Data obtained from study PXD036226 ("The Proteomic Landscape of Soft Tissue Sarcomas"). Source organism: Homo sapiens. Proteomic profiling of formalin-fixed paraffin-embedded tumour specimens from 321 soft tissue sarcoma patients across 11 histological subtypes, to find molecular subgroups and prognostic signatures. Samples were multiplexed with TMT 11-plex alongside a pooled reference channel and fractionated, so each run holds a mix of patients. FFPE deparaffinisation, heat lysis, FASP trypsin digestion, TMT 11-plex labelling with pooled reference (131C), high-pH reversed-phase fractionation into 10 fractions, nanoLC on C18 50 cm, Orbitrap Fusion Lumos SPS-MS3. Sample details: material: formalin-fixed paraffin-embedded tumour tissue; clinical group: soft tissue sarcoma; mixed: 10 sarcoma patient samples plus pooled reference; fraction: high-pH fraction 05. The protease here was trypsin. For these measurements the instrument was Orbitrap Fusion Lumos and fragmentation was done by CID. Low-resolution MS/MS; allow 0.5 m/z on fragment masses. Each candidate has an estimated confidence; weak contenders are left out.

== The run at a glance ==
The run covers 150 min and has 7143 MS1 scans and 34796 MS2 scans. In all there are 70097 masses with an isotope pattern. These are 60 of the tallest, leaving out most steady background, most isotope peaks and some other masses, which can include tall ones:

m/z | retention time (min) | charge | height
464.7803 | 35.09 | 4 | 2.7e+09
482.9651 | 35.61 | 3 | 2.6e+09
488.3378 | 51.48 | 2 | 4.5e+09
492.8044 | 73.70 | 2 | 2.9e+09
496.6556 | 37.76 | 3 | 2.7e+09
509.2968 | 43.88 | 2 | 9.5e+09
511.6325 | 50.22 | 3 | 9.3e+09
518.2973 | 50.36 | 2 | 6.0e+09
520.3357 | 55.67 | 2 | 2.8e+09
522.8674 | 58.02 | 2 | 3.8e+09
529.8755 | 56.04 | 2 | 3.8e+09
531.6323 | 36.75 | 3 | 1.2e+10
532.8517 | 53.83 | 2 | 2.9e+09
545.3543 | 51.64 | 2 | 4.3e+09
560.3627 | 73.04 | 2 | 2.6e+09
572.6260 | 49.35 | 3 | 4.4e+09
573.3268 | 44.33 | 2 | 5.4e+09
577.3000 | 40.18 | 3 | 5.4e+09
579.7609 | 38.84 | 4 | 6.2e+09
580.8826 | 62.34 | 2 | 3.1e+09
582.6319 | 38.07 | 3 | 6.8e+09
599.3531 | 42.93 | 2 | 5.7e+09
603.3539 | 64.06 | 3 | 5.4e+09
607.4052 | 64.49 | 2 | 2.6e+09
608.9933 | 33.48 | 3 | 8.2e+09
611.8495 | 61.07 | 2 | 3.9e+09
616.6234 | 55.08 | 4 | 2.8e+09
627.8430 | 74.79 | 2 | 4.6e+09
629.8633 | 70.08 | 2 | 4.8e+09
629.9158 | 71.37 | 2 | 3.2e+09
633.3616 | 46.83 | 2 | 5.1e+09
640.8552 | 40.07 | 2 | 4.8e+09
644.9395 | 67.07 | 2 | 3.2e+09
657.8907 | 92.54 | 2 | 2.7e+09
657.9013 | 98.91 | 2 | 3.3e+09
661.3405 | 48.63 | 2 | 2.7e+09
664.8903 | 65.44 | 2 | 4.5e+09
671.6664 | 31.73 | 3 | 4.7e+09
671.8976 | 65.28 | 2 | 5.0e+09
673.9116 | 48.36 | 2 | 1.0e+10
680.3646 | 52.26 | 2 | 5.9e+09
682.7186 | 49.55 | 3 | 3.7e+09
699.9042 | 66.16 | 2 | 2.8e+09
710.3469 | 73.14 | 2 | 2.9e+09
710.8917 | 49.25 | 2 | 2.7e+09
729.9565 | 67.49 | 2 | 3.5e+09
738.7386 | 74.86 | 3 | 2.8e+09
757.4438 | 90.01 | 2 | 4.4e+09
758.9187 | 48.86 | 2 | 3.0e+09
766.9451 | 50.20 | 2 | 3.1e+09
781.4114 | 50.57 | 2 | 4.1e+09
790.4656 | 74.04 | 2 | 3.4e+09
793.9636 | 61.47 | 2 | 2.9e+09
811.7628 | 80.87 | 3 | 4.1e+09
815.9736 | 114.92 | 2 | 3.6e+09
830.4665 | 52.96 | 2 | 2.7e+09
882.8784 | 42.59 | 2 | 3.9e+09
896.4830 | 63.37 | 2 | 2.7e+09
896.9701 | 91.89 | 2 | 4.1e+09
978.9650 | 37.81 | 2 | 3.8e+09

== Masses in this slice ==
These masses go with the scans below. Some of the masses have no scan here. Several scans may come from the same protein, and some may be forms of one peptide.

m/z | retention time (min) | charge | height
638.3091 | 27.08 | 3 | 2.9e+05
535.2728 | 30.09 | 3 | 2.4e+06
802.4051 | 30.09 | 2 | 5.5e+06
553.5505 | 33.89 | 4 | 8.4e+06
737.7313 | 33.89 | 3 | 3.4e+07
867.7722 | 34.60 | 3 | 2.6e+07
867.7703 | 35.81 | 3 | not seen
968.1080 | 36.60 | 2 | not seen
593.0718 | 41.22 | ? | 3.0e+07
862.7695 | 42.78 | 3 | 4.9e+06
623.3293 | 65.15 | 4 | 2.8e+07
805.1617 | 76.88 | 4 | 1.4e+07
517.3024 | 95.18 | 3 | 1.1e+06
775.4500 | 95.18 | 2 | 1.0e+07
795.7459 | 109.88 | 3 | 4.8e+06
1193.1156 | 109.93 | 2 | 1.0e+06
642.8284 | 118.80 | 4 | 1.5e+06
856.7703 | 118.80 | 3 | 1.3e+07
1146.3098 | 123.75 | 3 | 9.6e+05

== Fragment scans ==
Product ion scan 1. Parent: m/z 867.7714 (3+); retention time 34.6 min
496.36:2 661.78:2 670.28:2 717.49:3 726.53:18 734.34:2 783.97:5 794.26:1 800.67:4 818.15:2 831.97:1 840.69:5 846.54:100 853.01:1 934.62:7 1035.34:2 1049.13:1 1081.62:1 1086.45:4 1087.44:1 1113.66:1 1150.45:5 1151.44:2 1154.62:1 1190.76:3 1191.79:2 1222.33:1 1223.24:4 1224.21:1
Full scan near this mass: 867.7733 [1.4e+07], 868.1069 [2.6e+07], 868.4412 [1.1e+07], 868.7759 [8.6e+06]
Sequence: [+229.1629]-M[+15.9949]QNDTAEN[+0.9840]ETTEK[+229.1629]EEK[+229.1629]
Probability: 0.90
Source protein: Caldesmon (CALD1, Q05682)
Fragment matches: [(496.36, "y4^2+"), (726.53, "y8^2+"), (783.97, "y9^2+"), (934.62, "y12^2+"), (1150.45, "b8"), (1151.44, "b8 13C")]

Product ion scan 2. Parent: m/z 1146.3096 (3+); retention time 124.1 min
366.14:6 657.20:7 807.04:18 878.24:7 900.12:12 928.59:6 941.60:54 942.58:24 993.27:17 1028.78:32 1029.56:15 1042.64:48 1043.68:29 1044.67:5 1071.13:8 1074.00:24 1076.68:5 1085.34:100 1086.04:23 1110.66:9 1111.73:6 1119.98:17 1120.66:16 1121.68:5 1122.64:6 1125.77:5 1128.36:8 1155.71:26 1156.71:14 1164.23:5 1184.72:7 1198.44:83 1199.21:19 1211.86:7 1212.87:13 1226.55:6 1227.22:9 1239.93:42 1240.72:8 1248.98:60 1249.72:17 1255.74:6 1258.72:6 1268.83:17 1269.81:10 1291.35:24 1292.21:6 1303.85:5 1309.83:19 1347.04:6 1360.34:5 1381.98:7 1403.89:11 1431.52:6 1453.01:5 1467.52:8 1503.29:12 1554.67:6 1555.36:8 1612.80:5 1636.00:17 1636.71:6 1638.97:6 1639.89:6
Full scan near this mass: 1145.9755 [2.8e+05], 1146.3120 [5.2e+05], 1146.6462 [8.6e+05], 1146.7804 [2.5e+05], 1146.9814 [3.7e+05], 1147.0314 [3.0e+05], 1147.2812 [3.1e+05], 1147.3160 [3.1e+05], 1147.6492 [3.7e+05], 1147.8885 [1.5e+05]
Sequence: [+229.1629]-DSSTWTVDHQLLWGEALLITPVLQAGK[+229.1629]
Probability: 0.99
Source protein: Lysosomal alpha-glucosidase (GAA, P10253)
Fragment matches: [(941.60, "y7"), (1042.64, "y8"), (1155.71, "y9"), (1268.83, "y10"), (1381.98, "y11"), (1453.01, "y12"), (1638.97, "y14"), (1258.72, "b9"), (1612.80, "b12"), (807.04, "b12^2+"), (900.12, "b13^2+"), (928.59, "b14^2+"), (993.27, "b15^2+"), (1028.78, "b16^2+"), (1085.34, "b17^2+"), (1198.44, "b19^2+"), (1248.98, "b20^2+"), (1347.04, "b22^2+"), (1467.52, "b24^2+"), (1239.93, "b20-18^2+"), (1503.29, "y25^2+ or b25^2+"), (942.58, "y7 13C"), (1043.68, "y8 13C"), (1156.71, "y9 13C"), (1269.81, "y10 13C"), (1639.89, "y14 13C")]

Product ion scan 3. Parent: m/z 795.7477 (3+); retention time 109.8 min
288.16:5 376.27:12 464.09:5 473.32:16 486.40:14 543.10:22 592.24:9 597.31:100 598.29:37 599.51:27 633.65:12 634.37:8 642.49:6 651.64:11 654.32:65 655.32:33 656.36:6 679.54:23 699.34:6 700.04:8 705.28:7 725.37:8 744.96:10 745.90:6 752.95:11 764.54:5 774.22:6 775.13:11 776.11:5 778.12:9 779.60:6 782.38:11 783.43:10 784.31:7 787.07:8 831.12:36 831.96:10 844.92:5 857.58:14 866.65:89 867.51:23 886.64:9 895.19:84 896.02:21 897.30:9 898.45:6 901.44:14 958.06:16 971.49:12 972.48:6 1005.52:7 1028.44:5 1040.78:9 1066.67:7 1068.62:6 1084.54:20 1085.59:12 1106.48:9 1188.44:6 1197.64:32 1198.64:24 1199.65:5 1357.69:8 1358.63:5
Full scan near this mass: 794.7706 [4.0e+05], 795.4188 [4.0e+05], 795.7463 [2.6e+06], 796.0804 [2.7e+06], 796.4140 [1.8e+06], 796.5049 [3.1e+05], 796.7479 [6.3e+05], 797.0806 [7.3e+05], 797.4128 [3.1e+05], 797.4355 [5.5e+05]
Sequence: [+229.1629]-ALEVEEALLC[+57.0215]MDGAGPPDLR
Probability: 0.99
Source protein: Thymidine phosphorylase (TYMP, P19971)
Fragment matches: [(288.16, "y2"), (597.31, "y5"), (654.32, "y6"), (725.37, "y7"), (782.38, "y8"), (897.30, "y9"), (1028.44, "y10"), (1188.44, "y11"), (651.64, "y12^2+"), (971.49, "b7"), (486.40, "b7^2+"), (1084.54, "b8"), (1197.64, "b9"), (1357.69, "b10"), (679.54, "b10^2+"), (744.96, "b11^2+"), (831.12, "b13^2+"), (866.65, "b14^2+"), (895.19, "b15^2+"), (1106.48, "b19^2+"), (857.58, "b14-18^2+"), (598.29, "y5 13C"), (655.32, "y6 13C"), (898.45, "y9 13C"), (972.48, "b7 13C"), (1085.59, "b8 13C"), (1198.64, "b9 13C"), (1358.63, "b10 13C")]

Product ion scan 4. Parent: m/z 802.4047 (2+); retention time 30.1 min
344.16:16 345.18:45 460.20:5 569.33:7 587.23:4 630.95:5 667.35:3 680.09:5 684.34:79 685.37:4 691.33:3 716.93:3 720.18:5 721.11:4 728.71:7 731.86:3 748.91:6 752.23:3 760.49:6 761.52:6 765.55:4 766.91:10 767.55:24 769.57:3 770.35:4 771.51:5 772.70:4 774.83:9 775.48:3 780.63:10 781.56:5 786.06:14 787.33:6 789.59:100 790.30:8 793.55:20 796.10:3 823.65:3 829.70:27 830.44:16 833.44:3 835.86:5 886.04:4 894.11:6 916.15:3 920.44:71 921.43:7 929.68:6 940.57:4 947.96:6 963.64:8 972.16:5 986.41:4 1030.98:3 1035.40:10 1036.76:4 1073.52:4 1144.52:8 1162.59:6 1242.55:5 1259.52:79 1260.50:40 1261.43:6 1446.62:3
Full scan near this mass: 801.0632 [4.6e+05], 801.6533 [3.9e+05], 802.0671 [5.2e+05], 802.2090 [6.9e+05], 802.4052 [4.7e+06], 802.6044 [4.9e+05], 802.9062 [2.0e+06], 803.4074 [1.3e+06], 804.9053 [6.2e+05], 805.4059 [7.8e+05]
Sequence: [+229.1629]-NPQN[+0.9840]SSQSADGLR
Probability: 0.99
Source protein: Splicing factor U2AF 35 kDa subunit (U2AF1, Q01081)
Fragment matches: [(345.18, "y3"), (460.20, "y4"), (833.44, "y8"), (920.44, "y9"), (1035.40, "y10"), (1260.50, "y12"), (630.95, "y12^2+"), (344.16, "b1"), (569.33, "b3"), (684.34, "b4"), (986.41, "b7"), (1073.52, "b8"), (1144.52, "b9"), (1259.52, "b10"), (667.35, "b4-17"), (830.44, "a6"), (793.55, "prec-18^2+"), (685.37, "b4 13C"), (921.43, "y9 13C"), (1261.43, "y12 13C")]

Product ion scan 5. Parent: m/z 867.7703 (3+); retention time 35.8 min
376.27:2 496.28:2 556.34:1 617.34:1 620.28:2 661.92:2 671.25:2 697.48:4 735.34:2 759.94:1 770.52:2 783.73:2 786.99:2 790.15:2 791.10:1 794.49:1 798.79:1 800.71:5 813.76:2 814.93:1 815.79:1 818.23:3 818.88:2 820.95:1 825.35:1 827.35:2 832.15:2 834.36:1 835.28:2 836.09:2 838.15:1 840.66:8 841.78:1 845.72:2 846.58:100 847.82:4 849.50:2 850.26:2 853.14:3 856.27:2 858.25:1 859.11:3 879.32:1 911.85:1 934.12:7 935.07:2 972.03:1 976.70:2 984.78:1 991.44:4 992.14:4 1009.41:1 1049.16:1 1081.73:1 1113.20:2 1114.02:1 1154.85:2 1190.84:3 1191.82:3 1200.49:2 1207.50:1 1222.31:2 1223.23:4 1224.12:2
Sequence: [+229.1629]-M[+15.9949]QN[+0.9840]DTAENETTEK[+229.1629]EEK[+229.1629]
Probability: 0.50
Other candidates: [+229.1629]-M[+15.9949]Q[+0.9840]NDTAENETTEK[+229.1629]EEK[+229.1629] (0.15)
Positional isomers that this scan does not fully resolve.
Source protein: Caldesmon (CALD1, Q05682), if the peptide is right
Fragment matches (top candidate): [(661.92, "y7^2+"), (934.12, "y12^2+"), (735.34, "b4"), (818.23, "b5-18")]

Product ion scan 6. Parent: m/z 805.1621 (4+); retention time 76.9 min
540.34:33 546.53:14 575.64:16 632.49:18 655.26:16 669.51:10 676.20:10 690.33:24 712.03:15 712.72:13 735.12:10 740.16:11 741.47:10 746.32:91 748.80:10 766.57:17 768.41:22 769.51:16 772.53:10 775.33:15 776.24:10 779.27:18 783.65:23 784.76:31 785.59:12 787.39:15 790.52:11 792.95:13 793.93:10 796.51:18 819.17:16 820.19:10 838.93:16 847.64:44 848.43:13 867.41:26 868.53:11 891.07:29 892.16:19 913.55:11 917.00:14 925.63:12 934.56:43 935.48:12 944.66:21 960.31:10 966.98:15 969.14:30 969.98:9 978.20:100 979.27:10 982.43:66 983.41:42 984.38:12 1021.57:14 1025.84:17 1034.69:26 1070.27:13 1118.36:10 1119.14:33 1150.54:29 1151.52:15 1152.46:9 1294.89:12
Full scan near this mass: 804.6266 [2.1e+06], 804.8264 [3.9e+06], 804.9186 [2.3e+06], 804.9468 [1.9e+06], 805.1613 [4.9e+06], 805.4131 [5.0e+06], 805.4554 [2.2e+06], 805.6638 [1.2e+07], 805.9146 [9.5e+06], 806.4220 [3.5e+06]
Sequence: [+229.1629]-YMMIVDPAISSSGPAGSYRPYDEGLRR
Probability: 0.99
Source protein: Lysosomal alpha-glucosidase (GAA, P10253)
Fragment matches: [(819.17, "y14^2+"), (847.64, "y15^2+"), (891.07, "y16^2+"), (934.56, "y17^2+"), (978.20, "y18^2+"), (1034.69, "y19^2+"), (1070.27, "y20^2+"), (746.32, "y21^3+"), (784.76, "y22^3+"), (655.26, "b3"), (768.41, "b4"), (867.41, "b5"), (982.43, "b6"), (1150.54, "b8"), (540.34, "b7^2+ or y14-18^3+"), (868.53, "b5 13C"), (983.41, "b6 13C"), (1151.52, "b8 13C")]

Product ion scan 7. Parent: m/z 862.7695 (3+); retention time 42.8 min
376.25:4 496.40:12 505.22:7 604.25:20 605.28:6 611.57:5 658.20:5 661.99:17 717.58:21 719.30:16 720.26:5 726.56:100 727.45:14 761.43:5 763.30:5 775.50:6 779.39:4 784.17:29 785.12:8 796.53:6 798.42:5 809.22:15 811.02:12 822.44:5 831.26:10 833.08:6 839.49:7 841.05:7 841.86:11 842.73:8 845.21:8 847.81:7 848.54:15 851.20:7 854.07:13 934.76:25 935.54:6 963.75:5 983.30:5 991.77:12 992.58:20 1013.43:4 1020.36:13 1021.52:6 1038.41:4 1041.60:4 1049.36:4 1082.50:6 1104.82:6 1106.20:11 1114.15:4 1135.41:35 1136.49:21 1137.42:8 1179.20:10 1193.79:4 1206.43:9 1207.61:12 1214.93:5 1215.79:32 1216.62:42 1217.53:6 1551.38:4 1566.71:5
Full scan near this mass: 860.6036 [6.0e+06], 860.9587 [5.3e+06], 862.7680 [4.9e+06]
Relative to scan 1, the neutral mass is about 15.01 Da lighter. The peaks in common include scan 1's y4^2+, y8^2+, y9^2+ and y12^2+. Moved by the same mass: scan 1's b8 to 1135.41.
Sequence: [+229.1629]-MQN[+0.9840]DTAEN[+0.9840]ETTEK[+229.1629]EEK[+229.1629]
Probability: 0.80
Other candidates: [+229.1629]-MQ[+0.9840]NDTAEN[+0.9840]ETTEK[+229.1629]EEK[+229.1629] (0.15)
Positional isomers that this scan does not fully resolve.
Source protein: Caldesmon (CALD1, Q05682)
Fragment matches (top candidate): [(376.25, "y1"), (505.22, "y2"), (496.40, "y4^2+"), (611.57, "y6^2+"), (726.56, "y8^2+"), (1566.71, "y9"), (784.17, "y9^2+"), (848.54, "y10^2+"), (934.76, "y12^2+"), (604.25, "b3"), (719.30, "b4"), (1020.36, "b7"), (1135.41, "b8"), (798.42, "b12^2+"), (1041.60, "b14^2+"), (1106.20, "b15^2+"), (717.58, "y8-18^2+"), (839.49, "y10-18^2+"), (661.99, "y7^2+ or y13^3+"), (991.77, "y13^2+ or y4"), (605.28, "b3 13C"), (720.26, "b4 13C"), (1021.52, "b7 13C"), (1136.49, "b8 13C")]

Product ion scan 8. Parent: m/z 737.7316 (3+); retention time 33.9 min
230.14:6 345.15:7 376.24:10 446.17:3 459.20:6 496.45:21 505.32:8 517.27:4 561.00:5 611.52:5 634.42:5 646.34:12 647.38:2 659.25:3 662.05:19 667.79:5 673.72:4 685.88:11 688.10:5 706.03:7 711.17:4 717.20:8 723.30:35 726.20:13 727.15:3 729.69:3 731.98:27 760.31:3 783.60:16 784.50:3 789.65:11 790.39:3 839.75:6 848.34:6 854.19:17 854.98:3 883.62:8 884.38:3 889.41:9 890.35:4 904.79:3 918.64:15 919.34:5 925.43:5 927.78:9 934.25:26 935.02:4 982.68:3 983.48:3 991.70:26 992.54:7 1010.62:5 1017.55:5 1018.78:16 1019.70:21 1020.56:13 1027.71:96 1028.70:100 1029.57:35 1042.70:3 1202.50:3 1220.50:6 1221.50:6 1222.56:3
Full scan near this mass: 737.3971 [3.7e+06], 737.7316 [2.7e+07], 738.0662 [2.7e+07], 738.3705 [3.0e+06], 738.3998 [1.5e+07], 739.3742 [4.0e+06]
Against scan 1, this peptide measures about 390.12 Da lighter. Recurring here: scan 1's y4^2+, y8^2+, y9^2+ and y12^2+. Shifted by that mass: scan 1's b8 to 760.31 (b5 here).
Sequence: [+229.1629]-DTAENETTEK[+229.1629]EEK[+229.1629]
Probability: 0.99
Source protein: Caldesmon (CALD1, Q05682)
Fragment matches: [(376.24, "y1"), (505.32, "y2"), (634.42, "y3"), (991.70, "y4"), (496.45, "y4^2+"), (611.52, "y6^2+"), (662.05, "y7^2+"), (726.20, "y8^2+"), (783.60, "y9^2+"), (883.62, "y11^2+"), (934.25, "y12^2+"), (345.15, "b1"), (446.17, "b2"), (517.27, "b3"), (646.34, "b4"), (760.31, "b5"), (889.41, "b6"), (1220.50, "b9"), (789.65, "b10^2+"), (854.19, "b11^2+"), (918.64, "b12^2+"), (1202.50, "b9-18"), (731.98, "prec-18^3+"), (647.38, "b4 13C"), (890.35, "b6 13C"), (992.54, "y4 13C"), (1221.50, "b9 13C")]

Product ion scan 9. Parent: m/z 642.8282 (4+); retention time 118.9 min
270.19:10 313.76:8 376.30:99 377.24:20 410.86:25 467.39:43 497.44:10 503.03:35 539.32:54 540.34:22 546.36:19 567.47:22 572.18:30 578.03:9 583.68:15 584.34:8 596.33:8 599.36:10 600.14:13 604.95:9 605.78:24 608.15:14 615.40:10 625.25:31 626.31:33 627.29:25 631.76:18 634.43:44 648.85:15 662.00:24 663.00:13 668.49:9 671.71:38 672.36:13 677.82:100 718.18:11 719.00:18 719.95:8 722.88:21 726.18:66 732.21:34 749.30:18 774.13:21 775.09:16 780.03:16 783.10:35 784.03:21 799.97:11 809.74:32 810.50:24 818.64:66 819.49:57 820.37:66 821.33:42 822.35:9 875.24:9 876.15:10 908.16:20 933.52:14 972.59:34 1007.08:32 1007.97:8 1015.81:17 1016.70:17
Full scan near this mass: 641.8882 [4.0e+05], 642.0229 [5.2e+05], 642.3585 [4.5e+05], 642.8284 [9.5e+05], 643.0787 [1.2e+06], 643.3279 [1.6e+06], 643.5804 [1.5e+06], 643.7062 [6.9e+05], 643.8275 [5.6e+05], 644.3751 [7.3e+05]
Sequence: [+229.1629]-AAFDDAIAELDTLSEESYK[+229.1629] and a sodium ion in place of a proton (+21.982 Da), position not fixed by the fragments
Probability: 0.90
Source protein: 14-3-3 protein epsilon (YWHAE, P62258)
Fragment matches: [(376.30, "y1"), (539.32, "y2"), (270.19, "y2^2+"), (626.31, "y3"), (313.76, "y3^2+"), (497.44, "y6^2+"), (662.00, "y9^2+"), (783.10, "y11^2+"), (818.64, "y12^2+"), (875.24, "y13^2+"), (634.43, "b4"), (749.30, "b5"), (820.37, "b6"), (933.52, "b7"), (567.47, "b9^2+"), (732.21, "b12^2+"), (672.36, "b11-18^2+"), (722.88, "b12-18^2+"), (377.24, "y1 13C"), (540.34, "y2 13C"), (821.33, "b6 13C")]

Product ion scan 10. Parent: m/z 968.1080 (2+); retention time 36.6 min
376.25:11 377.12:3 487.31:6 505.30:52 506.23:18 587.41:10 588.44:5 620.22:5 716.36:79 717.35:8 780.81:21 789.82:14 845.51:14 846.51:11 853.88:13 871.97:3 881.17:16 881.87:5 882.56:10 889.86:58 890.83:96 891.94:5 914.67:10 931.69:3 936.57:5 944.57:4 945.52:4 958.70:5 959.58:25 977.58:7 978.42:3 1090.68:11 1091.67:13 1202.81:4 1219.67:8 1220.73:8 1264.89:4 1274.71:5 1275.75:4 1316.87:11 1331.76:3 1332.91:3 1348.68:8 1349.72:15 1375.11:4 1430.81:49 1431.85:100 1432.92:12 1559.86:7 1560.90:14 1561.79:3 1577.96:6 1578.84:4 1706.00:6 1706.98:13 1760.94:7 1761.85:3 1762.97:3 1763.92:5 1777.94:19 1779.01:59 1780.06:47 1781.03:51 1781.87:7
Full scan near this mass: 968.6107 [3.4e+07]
Sequence: [+229.1629]-K[+229.1629]EEIK[+229.1629]DEK[+229.1629]
Probability: 0.99
Source protein: Caldesmon (CALD1, Q05682)
Fragment matches: [(376.25, "y1"), (505.30, "y2"), (620.22, "y3"), (977.58, "y4"), (1090.68, "y5"), (1219.67, "y6"), (1348.68, "y7"), (587.41, "b1"), (716.36, "b2"), (845.51, "b3"), (958.70, "b4"), (1430.81, "b6"), (1559.86, "b7"), (487.31, "y2-18"), (1202.81, "y6-17"), (1331.76, "y7-17"), (377.12, "y1 13C"), (506.23, "y2 13C"), (717.35, "b2 13C"), (978.42, "y4 13C"), (1220.73, "y6 13C")]

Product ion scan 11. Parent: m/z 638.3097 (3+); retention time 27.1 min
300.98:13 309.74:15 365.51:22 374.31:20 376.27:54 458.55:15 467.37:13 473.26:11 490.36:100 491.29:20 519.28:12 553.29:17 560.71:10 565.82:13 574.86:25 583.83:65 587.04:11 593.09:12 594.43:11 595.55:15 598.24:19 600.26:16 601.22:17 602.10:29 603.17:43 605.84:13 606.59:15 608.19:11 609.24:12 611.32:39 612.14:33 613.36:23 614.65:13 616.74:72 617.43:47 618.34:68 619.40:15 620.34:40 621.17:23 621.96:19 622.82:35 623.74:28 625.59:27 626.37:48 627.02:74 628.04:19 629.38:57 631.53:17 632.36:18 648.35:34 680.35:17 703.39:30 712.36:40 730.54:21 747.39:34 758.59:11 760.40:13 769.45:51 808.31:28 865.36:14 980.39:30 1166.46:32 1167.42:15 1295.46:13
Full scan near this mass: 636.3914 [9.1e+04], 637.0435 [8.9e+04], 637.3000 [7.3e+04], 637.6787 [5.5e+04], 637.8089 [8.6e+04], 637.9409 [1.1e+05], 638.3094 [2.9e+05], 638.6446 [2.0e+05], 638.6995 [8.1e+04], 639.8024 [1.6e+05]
Sequence: [+229.1629]-TSDM[+15.9949]QGDGEEQNK[+229.1629]
Probability: 0.99
Source protein: 14-3-3 protein epsilon (YWHAE, P62258)
Fragment matches: [(376.27, "y1"), (490.36, "y2"), (618.34, "y3"), (309.74, "y3^2+"), (747.39, "y4"), (374.31, "y4^2+"), (467.37, "y6^2+"), (553.29, "y8^2+"), (617.43, "y9^2+"), (680.35, "b4"), (808.31, "b5"), (865.36, "b6"), (980.39, "b7"), (519.28, "b8^2+"), (1166.46, "b9"), (583.83, "b9^2+"), (1295.46, "b10"), (648.35, "b10^2+"), (712.36, "b11^2+"), (769.45, "b12^2+"), (473.26, "y2-17"), (574.86, "b9-18^2+"), (703.39, "b11-18^2+"), (760.40, "b12-18^2+"), (632.36, "prec-18^3+"), (491.29, "y2 13C"), (619.40, "y3 13C"), (1167.42, "b9 13C")]

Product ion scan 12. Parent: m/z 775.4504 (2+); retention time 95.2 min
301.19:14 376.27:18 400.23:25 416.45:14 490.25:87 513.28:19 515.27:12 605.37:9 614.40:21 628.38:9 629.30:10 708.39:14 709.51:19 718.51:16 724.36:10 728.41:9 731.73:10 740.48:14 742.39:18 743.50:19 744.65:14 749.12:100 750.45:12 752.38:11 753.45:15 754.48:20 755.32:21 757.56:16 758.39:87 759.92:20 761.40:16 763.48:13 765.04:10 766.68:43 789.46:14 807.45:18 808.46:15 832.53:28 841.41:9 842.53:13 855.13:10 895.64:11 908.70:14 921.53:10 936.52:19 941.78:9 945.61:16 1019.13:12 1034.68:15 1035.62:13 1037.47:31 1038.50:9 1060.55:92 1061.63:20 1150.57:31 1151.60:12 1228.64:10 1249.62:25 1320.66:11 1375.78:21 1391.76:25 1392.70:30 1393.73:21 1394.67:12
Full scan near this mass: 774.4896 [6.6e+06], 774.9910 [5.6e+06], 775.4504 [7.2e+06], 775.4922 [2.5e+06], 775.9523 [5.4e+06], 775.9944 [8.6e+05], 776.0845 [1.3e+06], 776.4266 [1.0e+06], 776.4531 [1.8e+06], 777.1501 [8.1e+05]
Sequence: [+229.1629]-AVLTFALDSVER
Probability: 0.99
Source protein: Exosome complex component RRP46 (EXOSC5, Q9NQT4)
Fragment matches: [(490.25, "y4"), (605.37, "y5"), (789.46, "y7"), (936.52, "y8"), (1037.47, "y9"), (1150.57, "y10"), (1249.62, "y11"), (301.19, "b1"), (400.23, "b2"), (513.28, "b3"), (614.40, "b4"), (761.40, "b5"), (832.53, "b6"), (945.61, "b7"), (1060.55, "b8"), (1375.78, "b11"), (743.50, "b5-18"), (1228.64, "b10-18"), (766.68, "prec-18^2+"), (1038.50, "y9 13C"), (1061.63, "b8 13C"), (1151.60, "y10 13C")]

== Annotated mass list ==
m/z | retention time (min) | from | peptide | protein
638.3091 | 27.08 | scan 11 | [+229.1629]-TSDM[+15.9949]QGDGEEQNK[+229.1629] | YWHAE
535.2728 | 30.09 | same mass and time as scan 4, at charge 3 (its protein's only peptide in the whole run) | [+229.1629]-NPQN[+0.9840]SSQSADGLR | U2AF1 (rests on one peptide)
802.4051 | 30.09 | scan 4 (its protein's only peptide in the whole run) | [+229.1629]-NPQN[+0.9840]SSQSADGLR | U2AF1 (rests on one peptide)
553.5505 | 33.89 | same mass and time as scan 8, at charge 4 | [+229.1629]-DTAENETTEK[+229.1629]EEK[+229.1629] | CALD1
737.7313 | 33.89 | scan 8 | [+229.1629]-DTAENETTEK[+229.1629]EEK[+229.1629] | CALD1
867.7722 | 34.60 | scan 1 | [+229.1629]-M[+15.9949]QNDTAEN[+0.9840]ETTEK[+229.1629]EEK[+229.1629] | CALD1
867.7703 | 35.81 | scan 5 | [+229.1629]-M[+15.9949]QN[+0.9840]DTAENETTEK[+229.1629]EEK[+229.1629] (uncertain) | CALD1, if the peptide is right
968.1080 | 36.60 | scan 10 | [+229.1629]-K[+229.1629]EEIK[+229.1629]DEK[+229.1629] | CALD1
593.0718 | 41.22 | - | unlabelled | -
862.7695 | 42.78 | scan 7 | [+229.1629]-MQN[+0.9840]DTAEN[+0.9840]ETTEK[+229.1629]EEK[+229.1629] (site uncertain) | CALD1
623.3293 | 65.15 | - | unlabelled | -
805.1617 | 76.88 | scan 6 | [+229.1629]-YMMIVDPAISSSGPAGSYRPYDEGLRR | GAA
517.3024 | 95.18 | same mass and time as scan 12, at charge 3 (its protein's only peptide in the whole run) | [+229.1629]-AVLTFALDSVER | EXOSC5 (rests on one peptide)
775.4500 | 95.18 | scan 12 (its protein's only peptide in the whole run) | [+229.1629]-AVLTFALDSVER | EXOSC5 (rests on one peptide)
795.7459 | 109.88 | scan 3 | [+229.1629]-ALEVEEALLC[+57.0215]MDGAGPPDLR | TYMP
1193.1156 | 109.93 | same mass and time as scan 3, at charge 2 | [+229.1629]-ALEVEEALLC[+57.0215]MDGAGPPDLR | TYMP
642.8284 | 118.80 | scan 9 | [+229.1629]-AAFDDAIAELDTLSEESYK[+229.1629], carrying a sodium ion in place of a proton (+21.982 Da) at an undetermined site | YWHAE
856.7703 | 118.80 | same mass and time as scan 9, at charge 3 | [+229.1629]-AAFDDAIAELDTLSEESYK[+229.1629], carrying a sodium ion in place of a proton (+21.982 Da) at an undetermined site | YWHAE
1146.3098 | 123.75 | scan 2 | [+229.1629]-DSSTWTVDHQLLWGEALLITPVLQAGK[+229.1629] | GAA

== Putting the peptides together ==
- Scans 1, 7, 8 and 10: 3 peptides of Caldesmon (CALD1, Q05682). These scans cover residues 137-152 and 460-467 of its 793 residues. Scan 5 may belong here too.
- Scans 2 and 6: 2 peptides of Lysosomal alpha-glucosidase (GAA, P10253). These scans cover residues 438-464 and 734-760 of its 952 residues.
- Scans 9 and 11: 2 peptides of 14-3-3 protein epsilon (YWHAE, P62258). These scans cover residues 197-215 and 232-244 of its 255 residues.